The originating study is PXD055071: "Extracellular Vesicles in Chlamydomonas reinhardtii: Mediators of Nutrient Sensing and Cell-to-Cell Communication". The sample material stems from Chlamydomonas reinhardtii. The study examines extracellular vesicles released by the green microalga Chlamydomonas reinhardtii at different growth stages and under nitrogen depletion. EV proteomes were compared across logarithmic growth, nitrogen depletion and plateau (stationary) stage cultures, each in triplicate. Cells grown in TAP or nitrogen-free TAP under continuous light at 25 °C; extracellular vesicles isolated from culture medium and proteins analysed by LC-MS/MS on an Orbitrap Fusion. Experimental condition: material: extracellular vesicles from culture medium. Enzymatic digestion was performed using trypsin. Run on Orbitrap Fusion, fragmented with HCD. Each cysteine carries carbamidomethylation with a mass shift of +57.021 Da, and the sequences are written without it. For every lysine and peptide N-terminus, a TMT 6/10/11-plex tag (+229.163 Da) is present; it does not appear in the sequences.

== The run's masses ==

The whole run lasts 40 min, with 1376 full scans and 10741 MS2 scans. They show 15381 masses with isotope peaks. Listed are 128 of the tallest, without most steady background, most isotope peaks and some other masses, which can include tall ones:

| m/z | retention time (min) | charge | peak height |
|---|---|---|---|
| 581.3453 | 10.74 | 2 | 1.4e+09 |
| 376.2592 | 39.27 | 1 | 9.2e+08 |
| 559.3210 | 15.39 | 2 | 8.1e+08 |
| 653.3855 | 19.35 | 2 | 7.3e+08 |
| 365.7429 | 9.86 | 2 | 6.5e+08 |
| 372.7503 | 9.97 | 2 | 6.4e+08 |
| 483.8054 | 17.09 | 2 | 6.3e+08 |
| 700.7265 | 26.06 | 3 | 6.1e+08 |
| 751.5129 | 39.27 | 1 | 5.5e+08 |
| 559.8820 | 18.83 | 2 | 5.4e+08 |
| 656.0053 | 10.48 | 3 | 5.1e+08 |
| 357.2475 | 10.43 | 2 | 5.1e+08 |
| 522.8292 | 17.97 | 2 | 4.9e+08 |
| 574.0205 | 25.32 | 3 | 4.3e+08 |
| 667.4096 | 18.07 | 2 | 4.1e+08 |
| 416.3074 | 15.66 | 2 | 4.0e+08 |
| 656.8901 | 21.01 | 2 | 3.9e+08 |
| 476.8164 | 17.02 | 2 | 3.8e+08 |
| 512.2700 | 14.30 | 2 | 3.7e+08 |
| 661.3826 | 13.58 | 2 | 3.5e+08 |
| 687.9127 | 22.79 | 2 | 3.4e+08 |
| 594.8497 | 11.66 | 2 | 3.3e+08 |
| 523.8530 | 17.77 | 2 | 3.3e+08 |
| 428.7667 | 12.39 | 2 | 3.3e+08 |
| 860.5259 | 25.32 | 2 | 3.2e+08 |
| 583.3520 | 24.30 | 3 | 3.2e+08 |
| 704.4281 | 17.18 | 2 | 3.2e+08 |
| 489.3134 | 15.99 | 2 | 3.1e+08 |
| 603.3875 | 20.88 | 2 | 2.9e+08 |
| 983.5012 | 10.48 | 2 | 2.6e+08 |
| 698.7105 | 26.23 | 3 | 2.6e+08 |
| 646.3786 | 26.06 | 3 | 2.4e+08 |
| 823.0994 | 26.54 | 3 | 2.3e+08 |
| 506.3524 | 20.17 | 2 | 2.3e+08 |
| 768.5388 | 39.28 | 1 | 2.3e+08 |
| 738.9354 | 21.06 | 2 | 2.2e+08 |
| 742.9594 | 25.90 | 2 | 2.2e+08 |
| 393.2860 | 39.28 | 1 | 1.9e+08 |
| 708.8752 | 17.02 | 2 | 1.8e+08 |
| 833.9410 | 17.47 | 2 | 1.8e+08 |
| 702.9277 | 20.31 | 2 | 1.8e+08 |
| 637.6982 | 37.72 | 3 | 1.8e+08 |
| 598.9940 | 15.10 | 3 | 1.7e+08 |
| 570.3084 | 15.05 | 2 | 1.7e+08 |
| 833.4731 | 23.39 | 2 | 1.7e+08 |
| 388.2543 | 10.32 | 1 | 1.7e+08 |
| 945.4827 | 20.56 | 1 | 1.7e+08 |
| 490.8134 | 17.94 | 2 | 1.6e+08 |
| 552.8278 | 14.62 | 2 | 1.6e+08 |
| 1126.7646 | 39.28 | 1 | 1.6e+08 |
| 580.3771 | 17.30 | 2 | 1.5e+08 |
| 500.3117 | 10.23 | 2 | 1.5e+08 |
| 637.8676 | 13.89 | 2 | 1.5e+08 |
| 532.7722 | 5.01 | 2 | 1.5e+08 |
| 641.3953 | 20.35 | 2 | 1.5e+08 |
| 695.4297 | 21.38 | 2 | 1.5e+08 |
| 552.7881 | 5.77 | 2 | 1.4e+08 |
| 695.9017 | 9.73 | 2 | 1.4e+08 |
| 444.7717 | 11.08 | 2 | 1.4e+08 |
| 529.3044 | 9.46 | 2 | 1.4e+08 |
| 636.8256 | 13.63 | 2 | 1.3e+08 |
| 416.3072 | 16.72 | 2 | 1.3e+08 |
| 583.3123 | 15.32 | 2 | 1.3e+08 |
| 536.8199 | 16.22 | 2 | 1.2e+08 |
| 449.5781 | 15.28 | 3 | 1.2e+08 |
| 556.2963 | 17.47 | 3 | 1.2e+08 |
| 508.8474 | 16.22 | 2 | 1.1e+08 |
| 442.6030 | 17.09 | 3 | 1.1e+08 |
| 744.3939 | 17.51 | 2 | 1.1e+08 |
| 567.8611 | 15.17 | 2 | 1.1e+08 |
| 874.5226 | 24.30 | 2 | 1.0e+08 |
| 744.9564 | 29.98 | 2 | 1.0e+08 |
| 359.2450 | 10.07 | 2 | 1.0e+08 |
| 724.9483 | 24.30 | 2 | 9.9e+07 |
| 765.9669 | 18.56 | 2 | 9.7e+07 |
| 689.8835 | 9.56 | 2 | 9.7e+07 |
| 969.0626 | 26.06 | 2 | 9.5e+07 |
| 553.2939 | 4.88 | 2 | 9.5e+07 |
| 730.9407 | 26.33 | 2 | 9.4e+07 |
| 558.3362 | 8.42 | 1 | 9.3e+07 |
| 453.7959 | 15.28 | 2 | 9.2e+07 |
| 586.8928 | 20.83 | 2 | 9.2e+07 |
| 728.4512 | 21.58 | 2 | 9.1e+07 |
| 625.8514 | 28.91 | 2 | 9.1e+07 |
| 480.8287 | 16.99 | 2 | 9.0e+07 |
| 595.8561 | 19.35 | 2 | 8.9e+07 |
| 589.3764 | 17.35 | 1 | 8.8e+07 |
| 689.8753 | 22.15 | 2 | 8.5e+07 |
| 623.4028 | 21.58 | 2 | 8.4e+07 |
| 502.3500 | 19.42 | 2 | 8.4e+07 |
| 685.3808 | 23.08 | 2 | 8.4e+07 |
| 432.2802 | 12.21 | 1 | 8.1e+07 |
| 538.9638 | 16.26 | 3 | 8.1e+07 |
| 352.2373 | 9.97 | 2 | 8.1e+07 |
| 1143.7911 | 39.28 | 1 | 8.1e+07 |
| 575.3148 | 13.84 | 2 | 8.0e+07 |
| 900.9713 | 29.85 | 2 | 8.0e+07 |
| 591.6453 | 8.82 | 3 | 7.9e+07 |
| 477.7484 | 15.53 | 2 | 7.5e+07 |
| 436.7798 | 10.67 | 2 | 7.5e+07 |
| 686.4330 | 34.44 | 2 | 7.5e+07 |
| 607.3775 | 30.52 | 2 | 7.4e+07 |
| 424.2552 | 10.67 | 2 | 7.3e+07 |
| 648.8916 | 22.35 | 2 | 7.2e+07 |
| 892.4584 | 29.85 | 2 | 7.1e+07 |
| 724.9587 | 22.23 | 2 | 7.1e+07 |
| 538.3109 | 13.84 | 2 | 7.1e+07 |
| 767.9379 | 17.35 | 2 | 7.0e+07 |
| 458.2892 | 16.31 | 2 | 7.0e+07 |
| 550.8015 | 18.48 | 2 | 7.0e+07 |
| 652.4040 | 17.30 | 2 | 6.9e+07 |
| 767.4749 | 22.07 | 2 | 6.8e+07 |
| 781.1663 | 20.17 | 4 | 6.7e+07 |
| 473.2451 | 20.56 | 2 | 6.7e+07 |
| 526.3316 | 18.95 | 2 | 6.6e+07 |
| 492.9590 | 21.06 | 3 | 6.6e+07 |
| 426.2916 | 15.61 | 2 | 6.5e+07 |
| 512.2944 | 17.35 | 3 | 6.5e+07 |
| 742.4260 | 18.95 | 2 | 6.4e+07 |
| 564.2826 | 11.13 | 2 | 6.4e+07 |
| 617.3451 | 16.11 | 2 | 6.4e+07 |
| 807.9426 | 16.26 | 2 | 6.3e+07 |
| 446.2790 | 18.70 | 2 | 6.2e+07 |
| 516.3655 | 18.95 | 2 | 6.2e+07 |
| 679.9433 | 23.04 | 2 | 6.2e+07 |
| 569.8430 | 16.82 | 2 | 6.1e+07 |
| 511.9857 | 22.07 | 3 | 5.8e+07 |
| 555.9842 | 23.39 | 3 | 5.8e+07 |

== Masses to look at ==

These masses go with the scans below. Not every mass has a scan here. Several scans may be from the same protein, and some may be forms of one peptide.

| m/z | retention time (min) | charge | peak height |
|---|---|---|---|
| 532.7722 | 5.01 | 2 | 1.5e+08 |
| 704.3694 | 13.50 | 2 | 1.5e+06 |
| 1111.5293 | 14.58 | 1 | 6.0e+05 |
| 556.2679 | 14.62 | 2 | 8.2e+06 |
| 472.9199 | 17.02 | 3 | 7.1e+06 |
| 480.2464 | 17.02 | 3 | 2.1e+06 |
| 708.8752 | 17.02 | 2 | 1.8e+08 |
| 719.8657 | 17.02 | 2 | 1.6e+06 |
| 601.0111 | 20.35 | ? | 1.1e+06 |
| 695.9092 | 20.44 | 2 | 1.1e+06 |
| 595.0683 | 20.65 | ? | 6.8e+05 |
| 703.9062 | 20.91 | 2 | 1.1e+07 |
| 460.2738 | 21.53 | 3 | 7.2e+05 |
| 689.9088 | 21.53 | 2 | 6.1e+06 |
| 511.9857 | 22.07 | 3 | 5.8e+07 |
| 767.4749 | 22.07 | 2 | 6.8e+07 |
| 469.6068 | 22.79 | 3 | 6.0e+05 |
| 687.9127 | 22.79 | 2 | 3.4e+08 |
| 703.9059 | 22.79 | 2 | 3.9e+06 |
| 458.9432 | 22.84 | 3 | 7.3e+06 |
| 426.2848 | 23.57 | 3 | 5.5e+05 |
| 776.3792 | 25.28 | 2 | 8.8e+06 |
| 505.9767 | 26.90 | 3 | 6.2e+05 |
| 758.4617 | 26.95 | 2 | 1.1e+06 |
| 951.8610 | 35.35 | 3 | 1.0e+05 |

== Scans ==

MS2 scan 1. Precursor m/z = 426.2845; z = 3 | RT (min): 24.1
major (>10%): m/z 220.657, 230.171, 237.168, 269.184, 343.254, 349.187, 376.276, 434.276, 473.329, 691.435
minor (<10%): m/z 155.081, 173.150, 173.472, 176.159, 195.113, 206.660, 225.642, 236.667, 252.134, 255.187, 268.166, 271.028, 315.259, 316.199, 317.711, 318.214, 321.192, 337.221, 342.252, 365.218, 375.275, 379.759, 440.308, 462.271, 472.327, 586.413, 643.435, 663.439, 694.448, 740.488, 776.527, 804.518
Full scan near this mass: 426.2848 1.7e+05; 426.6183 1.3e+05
Putative peptide: IPPPGLPK
Match probability: 99%
Peaks accounted for: 473.329 -> y2+, 343.254 -> b1+, 237.168 -> y2++, 376.276 -> y1+, 349.187 -> internal PPPG, 691.435 -> b5+, 230.171 -> whole tag, 440.308 -> b2+, 462.271 -> internal PPPGL, 315.259 -> a1+, 252.134 -> internal PPG, 740.488 -> y5+, 643.435 -> y4+, 365.218 -> internal PPGL, 195.113 -> internal PP, 804.518 -> b6+, 776.527 -> a6+, 268.166 -> internal PGL, 663.439 -> a5+, 155.081 -> internal PG, 586.413 -> y3+

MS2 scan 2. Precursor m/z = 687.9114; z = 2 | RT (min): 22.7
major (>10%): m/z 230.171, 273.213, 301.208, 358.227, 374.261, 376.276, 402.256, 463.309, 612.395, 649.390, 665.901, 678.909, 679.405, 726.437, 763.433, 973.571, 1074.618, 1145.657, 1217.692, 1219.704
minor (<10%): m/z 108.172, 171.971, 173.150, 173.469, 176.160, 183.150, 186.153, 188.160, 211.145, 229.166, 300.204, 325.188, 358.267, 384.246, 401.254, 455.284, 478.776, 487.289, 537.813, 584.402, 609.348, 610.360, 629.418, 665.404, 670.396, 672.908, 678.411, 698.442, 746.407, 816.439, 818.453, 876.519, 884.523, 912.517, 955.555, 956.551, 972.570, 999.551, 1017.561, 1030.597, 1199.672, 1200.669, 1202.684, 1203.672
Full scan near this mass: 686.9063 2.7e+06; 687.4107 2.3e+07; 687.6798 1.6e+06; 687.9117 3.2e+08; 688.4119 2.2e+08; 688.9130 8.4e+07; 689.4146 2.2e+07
Putative peptide: ATPLNWSK
Match probability: 99%
Peaks accounted for: 402.256 -> b2+, 973.571 -> y6+, 230.171 -> whole tag, 301.208 -> b1+, 679.405 -> precursor-NH3++, 463.309 -> y2+, 678.909 -> precursor-H2O++, 649.390 -> y3+, 763.433 -> y4+, 376.276 -> y1+, 374.261 -> a2+, 726.437 -> b5+, 1074.618 -> y7+, 273.213 -> a1+, 612.395 -> b4+, 912.517 -> b6+, 537.813 -> y7++, 584.402 -> a4+, 999.551 -> b7+, 876.519 -> y5+, 487.289 -> y6++, 325.188 -> internal PLN, 884.523 -> a6+, 384.246 -> b2-H2O+, 746.407 -> y4-NH3+, 698.442 -> a5+, 956.551 -> y6-NH3+, 955.555 -> y6-H2O+, 183.150 -> internal PL-CO, 358.267 -> y1-H2O+, 211.145 -> internal PL, 478.776 -> y6-NH3++

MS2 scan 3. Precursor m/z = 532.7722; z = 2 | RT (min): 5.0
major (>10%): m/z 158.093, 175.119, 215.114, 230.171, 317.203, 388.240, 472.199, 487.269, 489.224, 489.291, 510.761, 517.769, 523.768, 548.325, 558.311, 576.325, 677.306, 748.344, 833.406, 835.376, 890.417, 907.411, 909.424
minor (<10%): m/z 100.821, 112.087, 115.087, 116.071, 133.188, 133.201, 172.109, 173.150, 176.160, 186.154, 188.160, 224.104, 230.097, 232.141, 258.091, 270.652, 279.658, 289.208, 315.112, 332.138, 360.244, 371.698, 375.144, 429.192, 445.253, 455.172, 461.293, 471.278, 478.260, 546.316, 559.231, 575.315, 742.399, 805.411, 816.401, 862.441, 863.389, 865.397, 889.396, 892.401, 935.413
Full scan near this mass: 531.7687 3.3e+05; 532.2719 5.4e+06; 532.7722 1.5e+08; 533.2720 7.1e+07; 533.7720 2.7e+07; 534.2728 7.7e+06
Putative peptide: SATSPCGR
Match probability: 98%
Peaks accounted for: 576.325 -> b4+, 230.171 -> whole tag, 523.768 -> precursor-H2O++, 472.199 -> y4-NH3+, 489.291 -> b3+, 558.311 -> b4-H2O+, 748.344 -> y7+, 175.119 -> y1+, 833.406 -> b6+, 317.203 -> b1+, 677.306 -> y6+, 489.224 -> y4+, 388.240 -> b2+, 890.417 -> b7+, 215.114 -> y2-NH3+, 158.093 -> y1-NH3+, 548.325 -> a4+, 258.091 -> internal PC, 805.411 -> a6+, 232.141 -> y2+, 289.208 -> a1+, 375.144 -> y3-NH3+, 230.097 -> internal PC-CO, 360.244 -> a2+, 112.087 -> immonium R-NH3, 559.231 -> y5-NH3+, 471.278 -> b3-H2O+, 461.293 -> a3+, 315.112 -> internal PCG

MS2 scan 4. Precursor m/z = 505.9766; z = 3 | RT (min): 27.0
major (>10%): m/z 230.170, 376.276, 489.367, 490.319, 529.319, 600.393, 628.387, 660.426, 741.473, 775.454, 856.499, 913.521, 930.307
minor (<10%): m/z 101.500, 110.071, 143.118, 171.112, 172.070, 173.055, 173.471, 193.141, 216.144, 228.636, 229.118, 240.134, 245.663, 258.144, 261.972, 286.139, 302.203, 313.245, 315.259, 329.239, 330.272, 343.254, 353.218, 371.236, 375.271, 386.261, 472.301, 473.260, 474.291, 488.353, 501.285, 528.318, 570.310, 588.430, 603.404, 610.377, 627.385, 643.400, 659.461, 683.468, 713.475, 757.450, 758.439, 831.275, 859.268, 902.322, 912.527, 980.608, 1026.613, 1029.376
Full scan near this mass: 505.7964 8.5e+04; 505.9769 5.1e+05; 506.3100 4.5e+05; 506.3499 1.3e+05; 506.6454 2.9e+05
Putative peptide: IEGVIDGINK
Match probability: 99%
Peaks accounted for: 490.319 -> y2+, 628.387 -> b4+, 913.521 -> b7+, 376.276 -> y1+, 529.319 -> b3+, 741.473 -> b5+, 600.393 -> a4+, 856.499 -> b6+, 775.454 -> y5+, 660.426 -> y4+, 230.170 -> whole tag, 229.118 -> internal ID, 143.118 -> internal GI-CO, 472.301 -> b2+, 603.404 -> y3+, 286.139 -> internal EGV, 343.254 -> b1+, 171.112 -> internal GI, 713.475 -> a5+, 315.259 -> a1+, 643.400 -> y4-NH3+, 610.377 -> b4-H2O+, 173.055 -> internal DG, 1026.613 -> b8+, 302.203 -> y3++, 245.663 -> y2++

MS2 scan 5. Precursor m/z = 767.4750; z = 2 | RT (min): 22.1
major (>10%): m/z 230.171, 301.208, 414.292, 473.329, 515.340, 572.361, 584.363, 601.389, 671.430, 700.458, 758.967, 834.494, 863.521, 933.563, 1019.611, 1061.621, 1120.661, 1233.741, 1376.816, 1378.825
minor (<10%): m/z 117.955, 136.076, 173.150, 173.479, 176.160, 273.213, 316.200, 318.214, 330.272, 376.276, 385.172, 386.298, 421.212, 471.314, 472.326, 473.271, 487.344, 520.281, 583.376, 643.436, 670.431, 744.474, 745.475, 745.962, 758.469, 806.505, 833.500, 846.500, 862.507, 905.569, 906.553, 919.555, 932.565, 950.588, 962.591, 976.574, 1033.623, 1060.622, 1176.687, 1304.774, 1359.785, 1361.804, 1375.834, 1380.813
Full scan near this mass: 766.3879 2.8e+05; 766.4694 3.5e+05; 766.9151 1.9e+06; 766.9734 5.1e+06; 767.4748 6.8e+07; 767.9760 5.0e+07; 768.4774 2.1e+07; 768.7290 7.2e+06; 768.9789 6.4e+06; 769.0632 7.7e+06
Putative peptide: AITGVYVQPK
Match probability: 99%
Peaks accounted for: 473.329 -> y2+, 1061.621 -> b8+, 834.494 -> b6+, 671.430 -> b5+, 933.563 -> b7+, 301.208 -> b1+, 230.171 -> whole tag, 414.292 -> b2+, 863.521 -> y5+, 1120.661 -> y8+, 601.389 -> y3+, 572.361 -> b4+, 515.340 -> b3+, 1019.611 -> y7+, 758.967 -> precursor-NH3++, 700.458 -> y4+, 1233.741 -> y9+, 584.363 -> y3-NH3+, 643.436 -> a5+, 758.469 -> precursor-H2O++, 376.276 -> y1+, 386.298 -> a2+, 273.213 -> a1+, 1033.623 -> a8+, 583.376 -> y3-H2O+, 962.591 -> y6+, 905.569 -> a7+, 136.076 -> immonium Y, 487.344 -> a3+, 846.500 -> y5-NH3+, 421.212 -> internal TGVY

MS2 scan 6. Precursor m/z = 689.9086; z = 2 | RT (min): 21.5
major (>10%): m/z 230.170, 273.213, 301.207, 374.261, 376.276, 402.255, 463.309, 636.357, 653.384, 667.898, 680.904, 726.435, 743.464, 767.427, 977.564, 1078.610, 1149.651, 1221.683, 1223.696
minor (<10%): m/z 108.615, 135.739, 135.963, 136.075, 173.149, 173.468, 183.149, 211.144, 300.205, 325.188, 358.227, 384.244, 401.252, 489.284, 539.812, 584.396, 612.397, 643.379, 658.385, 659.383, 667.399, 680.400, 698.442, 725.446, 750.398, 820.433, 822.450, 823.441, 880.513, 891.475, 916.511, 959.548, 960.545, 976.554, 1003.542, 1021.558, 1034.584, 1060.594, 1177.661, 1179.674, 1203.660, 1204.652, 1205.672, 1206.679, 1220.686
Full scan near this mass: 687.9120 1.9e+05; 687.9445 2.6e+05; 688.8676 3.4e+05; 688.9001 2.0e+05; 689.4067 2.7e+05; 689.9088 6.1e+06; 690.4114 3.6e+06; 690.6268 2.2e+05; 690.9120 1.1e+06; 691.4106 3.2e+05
Relative to scan 2, the neutral mass is about 3.99 Da heavier. The peaks in common include that scan's b1+, b2+, b4+, b5+, y1+ and y2+. Shifted by that mass: that scan's b6+ to 916.511, b7+ to 1003.542, y3+ to 653.384, y4+ to 767.427, y5+ to 880.513.
Putative peptide: ATPLNW[+3.9949]SK
Match probability: 90%
Peaks accounted for: 977.564 -> y6+, 402.255 -> b2+, 230.170 -> whole tag, 301.207 -> b1+, 680.904 -> precursor-H2O++, 1078.610 -> y7+, 767.427 -> y4+, 376.276 -> y1+, 463.309 -> y2+, 653.384 -> y3+, 374.261 -> a2+, 636.357 -> y3-NH3+, 273.213 -> a1+, 726.435 -> b5+, 916.511 -> b6+, 612.397 -> b4+, 880.513 -> y5+, 1003.542 -> b7+, 539.812 -> y7++, 489.284 -> y6++, 584.396 -> a4+, 960.545 -> y6-NH3+, 959.548 -> y6-H2O+, 384.244 -> b2-H2O+, 325.188 -> internal PLN, 183.149 -> internal PL-CO, 698.442 -> a5+, 1060.594 -> y7-H2O+, 750.398 -> y4-NH3+, 211.144 -> internal PL

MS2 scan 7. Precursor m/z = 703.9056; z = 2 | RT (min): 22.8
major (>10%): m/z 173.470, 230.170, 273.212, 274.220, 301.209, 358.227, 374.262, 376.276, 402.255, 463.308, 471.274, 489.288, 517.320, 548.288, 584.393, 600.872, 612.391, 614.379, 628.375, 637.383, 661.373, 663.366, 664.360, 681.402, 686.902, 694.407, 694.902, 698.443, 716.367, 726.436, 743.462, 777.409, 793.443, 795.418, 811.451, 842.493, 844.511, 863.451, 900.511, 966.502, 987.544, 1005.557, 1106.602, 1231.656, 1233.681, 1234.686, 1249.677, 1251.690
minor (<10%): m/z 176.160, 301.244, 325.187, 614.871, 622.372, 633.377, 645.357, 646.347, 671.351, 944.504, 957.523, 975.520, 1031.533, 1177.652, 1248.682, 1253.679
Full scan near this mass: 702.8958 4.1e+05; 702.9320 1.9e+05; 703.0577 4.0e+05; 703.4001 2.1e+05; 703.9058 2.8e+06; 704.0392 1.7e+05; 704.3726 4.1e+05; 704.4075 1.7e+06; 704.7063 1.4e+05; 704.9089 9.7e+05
Against scan 2, this peptide measures about 31.99 Da heavier. The peaks in common include that scan's b1+, b2+, b4+, b5+, y1+ and y2+. Moved by the same mass: that scan's b6+ to 944.504, b7+ to 1031.533, y4+ to 795.418, y6+ to 1005.557, y7+ to 1106.602.
Putative peptide: ATPLNW[+31.9898]SK
Match probability: 90%
Peaks accounted for: 463.308 -> y2+, 402.255 -> b2+, 694.902 -> precursor-H2O++, 230.170 -> whole tag, 726.436 -> b5+, 1005.557 -> y6+, 698.443 -> a5+, 301.209 -> b1+, 376.276 -> y1+, 273.212 -> a1+, 612.391 -> b4+, 374.262 -> a2+, 987.544 -> y6-H2O+, 663.366 -> y3-H2O+, 1106.602 -> y7+, 795.418 -> y4+, 584.393 -> a4+, 777.409 -> y4-H2O+, 1031.533 -> b7+, 944.504 -> b6+, 325.187 -> internal PLN

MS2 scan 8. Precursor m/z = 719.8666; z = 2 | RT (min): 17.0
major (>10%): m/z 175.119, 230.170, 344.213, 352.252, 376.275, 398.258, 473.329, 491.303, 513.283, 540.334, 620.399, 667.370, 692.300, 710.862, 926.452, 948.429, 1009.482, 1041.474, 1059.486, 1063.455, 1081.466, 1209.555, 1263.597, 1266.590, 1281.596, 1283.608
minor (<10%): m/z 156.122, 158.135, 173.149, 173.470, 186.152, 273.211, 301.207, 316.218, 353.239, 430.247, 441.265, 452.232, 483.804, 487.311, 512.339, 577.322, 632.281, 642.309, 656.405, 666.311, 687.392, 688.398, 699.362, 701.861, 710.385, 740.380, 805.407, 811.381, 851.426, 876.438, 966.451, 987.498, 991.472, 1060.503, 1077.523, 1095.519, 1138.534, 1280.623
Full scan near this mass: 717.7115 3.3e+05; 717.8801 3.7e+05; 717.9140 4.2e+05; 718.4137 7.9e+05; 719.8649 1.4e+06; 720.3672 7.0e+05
Putative peptide: AEFYADDK and a sodium ion in place of a proton (+21.982 Da), position not fixed by the fragments
Match probability: 90%
Peaks accounted for: 1063.455 -> b7+, 230.170 -> whole tag, 376.275 -> y1+, 926.452 -> b6+, 513.283 -> y2+, 710.862 -> precursor-H2O++, 1009.482 -> y6+, 301.207 -> b1+, 991.472 -> y6-H2O+, 430.247 -> b2+, 1138.534 -> y7+, 740.380 -> b4+, 577.322 -> b3+, 273.211 -> a1+, 699.362 -> y4+

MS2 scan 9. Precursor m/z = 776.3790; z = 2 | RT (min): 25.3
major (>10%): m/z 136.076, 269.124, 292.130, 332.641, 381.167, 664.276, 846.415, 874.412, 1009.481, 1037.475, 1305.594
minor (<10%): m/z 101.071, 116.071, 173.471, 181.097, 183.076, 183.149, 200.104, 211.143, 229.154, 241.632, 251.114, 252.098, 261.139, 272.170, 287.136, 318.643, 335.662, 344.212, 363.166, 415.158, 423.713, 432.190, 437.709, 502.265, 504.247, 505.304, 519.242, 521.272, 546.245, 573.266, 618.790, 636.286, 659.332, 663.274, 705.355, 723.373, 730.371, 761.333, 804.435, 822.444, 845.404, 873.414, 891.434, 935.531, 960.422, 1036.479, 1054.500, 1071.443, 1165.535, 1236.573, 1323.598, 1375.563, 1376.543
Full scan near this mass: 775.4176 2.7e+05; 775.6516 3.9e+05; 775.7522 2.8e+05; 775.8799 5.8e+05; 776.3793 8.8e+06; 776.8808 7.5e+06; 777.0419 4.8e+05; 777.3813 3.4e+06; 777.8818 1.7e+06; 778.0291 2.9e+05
Putative peptide: NCCPLYQASLP
Match probability: 99%
Peaks accounted for: 874.412 -> b5+, 1037.475 -> b6+, 664.276 -> b3+, 136.076 -> immonium Y, 1305.594 -> b9-H2O+, 846.415 -> a5+, 292.130 -> internal YQ, 1009.481 -> a6+, 269.124 -> internal QAS-H2O, 1165.535 -> b7+, 116.071 -> y1+, 287.136 -> internal QAS, 1236.573 -> b8+, 1323.598 -> b9+, 504.247 -> b2+, 761.333 -> b4+, 200.104 -> internal QA, 502.265 -> internal PLYQ, 101.071 -> immonium Q, 636.286 -> a3+, 229.154 -> y2+, 344.212 -> b1+, 363.166 -> internal YQA, 211.143 -> y2-H2O+

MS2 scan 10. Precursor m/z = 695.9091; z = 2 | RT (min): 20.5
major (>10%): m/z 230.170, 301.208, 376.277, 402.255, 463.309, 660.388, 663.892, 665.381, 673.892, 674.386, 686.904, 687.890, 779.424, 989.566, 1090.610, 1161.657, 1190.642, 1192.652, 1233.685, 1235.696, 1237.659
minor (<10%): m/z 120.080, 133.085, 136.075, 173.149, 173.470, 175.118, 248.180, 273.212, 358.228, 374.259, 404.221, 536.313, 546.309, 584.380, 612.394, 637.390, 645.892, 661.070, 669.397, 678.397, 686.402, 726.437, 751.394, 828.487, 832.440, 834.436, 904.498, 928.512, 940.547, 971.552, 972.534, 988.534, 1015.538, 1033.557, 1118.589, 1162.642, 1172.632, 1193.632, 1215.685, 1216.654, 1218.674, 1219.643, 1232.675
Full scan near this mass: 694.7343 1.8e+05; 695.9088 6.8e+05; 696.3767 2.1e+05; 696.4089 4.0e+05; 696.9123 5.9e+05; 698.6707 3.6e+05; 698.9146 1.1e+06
Compared with scan 2, the neutral mass is about 16.00 Da heavier. Shared peaks include scan 2's b1+, b2+, b4+, b5+, y1+ and y2+. Moved by the same mass: scan 2's b6+ to 928.512, b7+ to 1015.538, y3+ to 665.381, y4+ to 779.424, y6+ to 989.566.
Putative peptide: ATPLNW[+15.9949]SK
Match probability: 90%
Peaks accounted for: 989.566 -> y6+, 665.381 -> y3+, 230.170 -> whole tag, 686.904 -> precursor-H2O++, 402.255 -> b2+, 301.208 -> b1+, 376.277 -> y1+, 1090.610 -> y7+, 463.309 -> y2+, 779.424 -> y4+, 726.437 -> b5+, 273.212 -> a1+, 374.259 -> a2+, 928.512 -> b6+, 612.394 -> b4+, 971.552 -> y6-H2O+, 1015.538 -> b7+, 972.534 -> y6-NH3+

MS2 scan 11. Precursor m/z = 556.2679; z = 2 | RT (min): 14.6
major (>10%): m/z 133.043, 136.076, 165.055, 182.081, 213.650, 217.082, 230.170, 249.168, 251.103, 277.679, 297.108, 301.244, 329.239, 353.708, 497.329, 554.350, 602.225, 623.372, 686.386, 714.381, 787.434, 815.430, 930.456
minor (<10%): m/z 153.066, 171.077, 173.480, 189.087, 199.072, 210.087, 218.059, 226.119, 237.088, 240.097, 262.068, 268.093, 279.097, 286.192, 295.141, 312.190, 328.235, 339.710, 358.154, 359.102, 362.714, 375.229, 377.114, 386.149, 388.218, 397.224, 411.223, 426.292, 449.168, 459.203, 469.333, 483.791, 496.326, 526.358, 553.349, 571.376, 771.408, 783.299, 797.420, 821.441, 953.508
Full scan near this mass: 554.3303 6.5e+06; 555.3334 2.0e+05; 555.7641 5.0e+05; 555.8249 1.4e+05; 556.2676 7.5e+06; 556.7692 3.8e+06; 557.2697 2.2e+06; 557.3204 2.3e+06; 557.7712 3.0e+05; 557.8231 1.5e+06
Putative peptide: VPAGCTDY
Match probability: 99%
Peaks accounted for: 554.350 -> b4+, 329.239 -> b1+, 497.329 -> b3+, 930.456 -> b7+, 714.381 -> b5+, 182.081 -> y1+, 136.076 -> immonium Y, 297.108 -> y2+, 686.386 -> a5+, 301.244 -> a1+, 217.082 -> internal TD, 133.043 -> immonium C(cam), 815.430 -> b6+, 230.170 -> whole tag, 602.225 -> internal PAGCTD, 787.434 -> a6+, 189.087 -> internal TD-CO, 469.333 -> a3+, 386.149 -> internal PAGC, 279.097 -> y2-H2O+, 218.059 -> internal GC, 783.299 -> y7+, 426.292 -> b2+, 226.119 -> internal PAG, 359.102 -> internal CTD-H2O, 377.114 -> internal CTD, 526.358 -> a4+, 199.072 -> internal TD-H2O, 797.420 -> b6-H2O+

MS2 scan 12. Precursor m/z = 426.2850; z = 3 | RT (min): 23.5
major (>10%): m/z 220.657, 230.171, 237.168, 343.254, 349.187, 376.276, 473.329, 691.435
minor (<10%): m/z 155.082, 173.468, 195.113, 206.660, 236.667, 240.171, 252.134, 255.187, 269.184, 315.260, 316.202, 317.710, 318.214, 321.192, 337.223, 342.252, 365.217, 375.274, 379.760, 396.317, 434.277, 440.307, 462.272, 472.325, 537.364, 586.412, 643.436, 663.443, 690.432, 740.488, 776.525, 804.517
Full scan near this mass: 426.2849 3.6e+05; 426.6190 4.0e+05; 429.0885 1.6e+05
The same precursor as scan 1. Recurring here: scan 1's b5+, b6+, y1+, y2+, y2++, y3+, y4+ and y5+.
Putative peptide: IPPPGLPK
Match probability: 99%
Peaks accounted for: 473.329 -> y2+, 343.254 -> b1+, 237.168 -> y2++, 349.187 -> internal PPPG, 376.276 -> y1+, 691.435 -> b5+, 230.171 -> whole tag, 462.272 -> internal PPPGL, 440.307 -> b2+, 252.134 -> internal PPG, 315.260 -> a1+, 643.436 -> y4+, 740.488 -> y5+, 365.217 -> internal PPGL, 195.113 -> internal PP, 804.517 -> b6+, 776.525 -> a6+, 663.443 -> a5+, 155.082 -> internal PG, 586.412 -> y3+, 537.364 -> b3+

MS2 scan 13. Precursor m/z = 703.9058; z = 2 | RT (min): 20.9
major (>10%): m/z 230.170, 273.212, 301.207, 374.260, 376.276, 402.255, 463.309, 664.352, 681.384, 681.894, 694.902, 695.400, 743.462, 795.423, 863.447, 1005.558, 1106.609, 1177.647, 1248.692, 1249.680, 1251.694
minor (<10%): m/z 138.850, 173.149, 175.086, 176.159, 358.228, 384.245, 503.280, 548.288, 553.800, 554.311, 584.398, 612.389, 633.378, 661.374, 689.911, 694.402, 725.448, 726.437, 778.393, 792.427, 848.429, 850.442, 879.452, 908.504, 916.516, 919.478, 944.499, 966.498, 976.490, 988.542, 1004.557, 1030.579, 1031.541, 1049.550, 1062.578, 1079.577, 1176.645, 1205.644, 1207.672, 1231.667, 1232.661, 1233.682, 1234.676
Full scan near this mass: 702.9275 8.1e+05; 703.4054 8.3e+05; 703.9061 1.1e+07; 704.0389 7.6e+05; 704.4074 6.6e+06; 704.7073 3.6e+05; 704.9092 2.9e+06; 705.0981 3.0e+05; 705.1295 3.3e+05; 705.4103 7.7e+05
The same precursor as scan 7, but 2 min earlier. Shared peaks include scan 7's b5+, b6+, b7+, y1+, y2+, y4+, y6+ and y7+.
Putative peptide: ATPLNW[+31.9898]SK
Match probability: 90%
Peaks accounted for: 1005.558 -> y6+, 402.255 -> b2+, 230.170 -> whole tag, 301.207 -> b1+, 695.400 -> precursor-NH3++, 694.902 -> precursor-H2O++, 1106.609 -> y7+, 664.352 -> y3-NH3+, 795.423 -> y4+, 376.276 -> y1+, 681.384 -> y3+, 273.212 -> a1+, 374.260 -> a2+, 463.309 -> y2+, 503.280 -> y6++, 726.437 -> b5+, 1031.541 -> b7+, 908.504 -> y5+, 944.499 -> b6+, 612.389 -> b4+, 553.800 -> y7++, 584.398 -> a4+, 916.516 -> a6+, 384.245 -> b2-H2O+, 988.542 -> y6-NH3+, 778.393 -> y4-NH3+

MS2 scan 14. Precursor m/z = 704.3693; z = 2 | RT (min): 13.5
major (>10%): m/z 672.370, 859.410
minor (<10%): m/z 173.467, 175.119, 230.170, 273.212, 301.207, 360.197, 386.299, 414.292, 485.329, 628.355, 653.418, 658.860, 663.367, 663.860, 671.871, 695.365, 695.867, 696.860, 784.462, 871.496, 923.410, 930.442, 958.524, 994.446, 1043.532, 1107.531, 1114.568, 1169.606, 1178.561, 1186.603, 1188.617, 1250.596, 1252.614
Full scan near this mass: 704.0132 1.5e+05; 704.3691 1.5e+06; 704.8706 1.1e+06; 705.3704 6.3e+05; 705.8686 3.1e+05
Putative peptide: AIAPAMSSM[+15.9949]AGR
Match probability: 99%
Peaks accounted for: 672.370 -> precursor-CH4SO++, 859.410 -> y9-CH4SO+, 485.329 -> b3+, 414.292 -> b2+, 301.207 -> b1+, 930.442 -> y10-CH4SO+, 230.170 -> whole tag, 1043.532 -> y11-CH4SO+, 923.410 -> y9+, 653.418 -> b5+, 695.867 -> precursor-H2O++ M+1, 994.446 -> y10+, 386.299 -> a2+, 784.462 -> b6+, 273.212 -> a1+, 695.365 -> precursor-H2O++, 1107.531 -> y11+, 175.119 -> y1+, 871.496 -> b7+, 958.524 -> b8+

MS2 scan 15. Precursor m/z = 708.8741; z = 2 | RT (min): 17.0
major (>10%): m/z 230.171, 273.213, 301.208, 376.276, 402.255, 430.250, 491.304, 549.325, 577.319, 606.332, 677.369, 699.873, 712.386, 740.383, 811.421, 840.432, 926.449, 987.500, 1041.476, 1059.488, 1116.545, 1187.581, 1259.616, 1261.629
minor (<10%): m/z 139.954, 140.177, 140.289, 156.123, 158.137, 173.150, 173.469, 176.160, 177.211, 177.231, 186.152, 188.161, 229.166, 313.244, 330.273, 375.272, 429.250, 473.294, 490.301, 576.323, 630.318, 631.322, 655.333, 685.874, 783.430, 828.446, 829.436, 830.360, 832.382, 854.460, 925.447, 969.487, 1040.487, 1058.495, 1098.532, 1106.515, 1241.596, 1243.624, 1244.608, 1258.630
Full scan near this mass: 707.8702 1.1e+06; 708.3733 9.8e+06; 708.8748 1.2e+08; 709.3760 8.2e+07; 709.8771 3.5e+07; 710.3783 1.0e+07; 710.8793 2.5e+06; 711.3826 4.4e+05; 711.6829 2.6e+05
Against scan 8, this peptide measures about 21.98 Da lighter. Recurring here: scan 8's b1+, b2+, b3+, b4+, b6+ and y1+. Moved by the same mass: that scan's b7+ to 1041.476, y2+ to 491.304, y4+ to 677.369, y6+ to 987.500, y7+ to 1116.545.
Putative peptide: AEFYADDK
Match probability: 99%
Peaks accounted for: 376.276 -> y1+, 230.171 -> whole tag, 491.304 -> y2+, 430.250 -> b2+, 926.449 -> b6+, 1041.476 -> b7+, 577.319 -> b3+, 740.383 -> b4+, 677.369 -> y4+, 840.432 -> y5+, 301.208 -> b1+, 987.500 -> y6+, 606.332 -> y3+, 1116.545 -> y7+, 811.421 -> b5+, 273.213 -> a1+, 699.873 -> precursor-H2O++, 549.325 -> a3+, 402.255 -> a2+, 712.386 -> a4+, 1098.532 -> y7-H2O+, 783.430 -> a5+, 969.487 -> y6-H2O+, 473.294 -> y2-H2O+

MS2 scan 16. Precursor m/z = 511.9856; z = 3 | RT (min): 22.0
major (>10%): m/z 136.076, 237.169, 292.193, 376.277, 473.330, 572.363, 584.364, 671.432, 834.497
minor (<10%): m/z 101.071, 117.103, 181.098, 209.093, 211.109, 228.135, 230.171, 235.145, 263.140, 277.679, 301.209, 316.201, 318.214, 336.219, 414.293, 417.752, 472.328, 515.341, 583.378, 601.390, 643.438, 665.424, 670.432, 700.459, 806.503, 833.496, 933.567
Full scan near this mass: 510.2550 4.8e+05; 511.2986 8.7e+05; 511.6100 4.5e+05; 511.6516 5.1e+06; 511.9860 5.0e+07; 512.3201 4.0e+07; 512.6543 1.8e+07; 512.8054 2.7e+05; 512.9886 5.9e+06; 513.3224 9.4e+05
Same neutral mass as scan 5, in a different charge state and at about the same time. Recurring here: that scan's b4+, b5+, b6+, b7+, y1+, y2+, y3+ and y4+.
Putative peptide: AITGVYVQPK
Match probability: 99%
Peaks accounted for: 473.330 -> y2+, 136.076 -> immonium Y, 671.432 -> b5+, 834.497 -> b6+, 376.277 -> y1+, 572.363 -> b4+, 237.169 -> y2++, 584.364 -> y3-NH3+, 230.171 -> whole tag, 235.145 -> internal VY-CO, 643.438 -> a5+, 601.390 -> y3+, 228.135 -> internal VQ, 414.293 -> b2+, 583.378 -> y3-H2O+, 263.140 -> internal VY, 301.209 -> b1+, 515.341 -> b3+, 101.071 -> immonium Q, 806.503 -> a6+, 700.459 -> y4+, 933.567 -> b7+

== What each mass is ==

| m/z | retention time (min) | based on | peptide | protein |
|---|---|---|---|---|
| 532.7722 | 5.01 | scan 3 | SATSPCGR | Pherophorin-C2 protein (Q3HTK5) |
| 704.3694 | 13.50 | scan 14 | AIAPAMSSM[+15.9949]AGR | Pherophorin-C2 protein (Q3HTK5) |
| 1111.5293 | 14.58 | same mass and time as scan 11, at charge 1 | VPAGCTDY | Pherophorin-C2 protein (Q3HTK5) |
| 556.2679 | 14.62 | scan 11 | VPAGCTDY | Pherophorin-C2 protein (Q3HTK5) |
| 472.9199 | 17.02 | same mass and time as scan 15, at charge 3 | AEFYADDK | Pherophorin-C2 protein (Q3HTK5) |
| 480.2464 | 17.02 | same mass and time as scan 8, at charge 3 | AEFYADDK with a sodium ion in place of a proton (+21.982 Da); the site is not settled | Pherophorin-C2 protein (Q3HTK5) |
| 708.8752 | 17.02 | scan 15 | AEFYADDK | Pherophorin-C2 protein (Q3HTK5) |
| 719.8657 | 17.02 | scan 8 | AEFYADDK with a sodium ion in place of a proton (+21.982 Da) (unlocalised) | Pherophorin-C2 protein (Q3HTK5) |
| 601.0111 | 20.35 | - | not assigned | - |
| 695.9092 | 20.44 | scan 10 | ATPLNW[+15.9949]SK | Pherophorin-C2 protein (Q3HTK5) |
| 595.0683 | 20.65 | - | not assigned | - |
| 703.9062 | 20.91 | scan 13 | ATPLNW[+31.9898]SK | Pherophorin-C2 protein (Q3HTK5) |
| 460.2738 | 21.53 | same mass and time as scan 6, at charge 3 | ATPLNW[+3.9949]SK | Pherophorin-C2 protein (Q3HTK5) |
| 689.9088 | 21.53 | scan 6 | ATPLNW[+3.9949]SK | Pherophorin-C2 protein (Q3HTK5) |
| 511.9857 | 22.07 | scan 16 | AITGVYVQPK | Pherophorin-C2 protein (Q3HTK5) |
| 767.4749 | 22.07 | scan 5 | AITGVYVQPK | Pherophorin-C2 protein (Q3HTK5) |
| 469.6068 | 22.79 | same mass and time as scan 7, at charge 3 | ATPLNW[+31.9898]SK | Pherophorin-C2 protein (Q3HTK5) |
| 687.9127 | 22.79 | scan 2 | ATPLNWSK | Pherophorin-C2 protein (Q3HTK5) |
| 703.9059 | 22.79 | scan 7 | ATPLNW[+31.9898]SK | Pherophorin-C2 protein (Q3HTK5) |
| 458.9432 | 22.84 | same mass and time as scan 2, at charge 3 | ATPLNWSK | Pherophorin-C2 protein (Q3HTK5) |
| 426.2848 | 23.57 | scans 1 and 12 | IPPPGLPK | Pherophorin-C2 protein (Q3HTK5) |
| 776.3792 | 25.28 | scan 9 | NCCPLYQASLP | a variant or close relative of Pherophorin-C2 protein (Q3HTK5) |
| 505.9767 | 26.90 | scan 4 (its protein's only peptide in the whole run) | IEGVIDGINK | Obg-like ATPase 1 (A8I495) (rests on one peptide) |
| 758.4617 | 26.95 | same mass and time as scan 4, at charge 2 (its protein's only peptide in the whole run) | IEGVIDGINK | Obg-like ATPase 1 (A8I495) (rests on one peptide) |
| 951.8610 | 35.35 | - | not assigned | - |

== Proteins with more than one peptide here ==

- Scans 1, 2, 3, 5, 6, 7, 8, 9, 10, 11, 12, 13, 14, 15 and 16: 8 peptides of Pherophorin-C2 protein (Q3HTK5) or of its close relatives.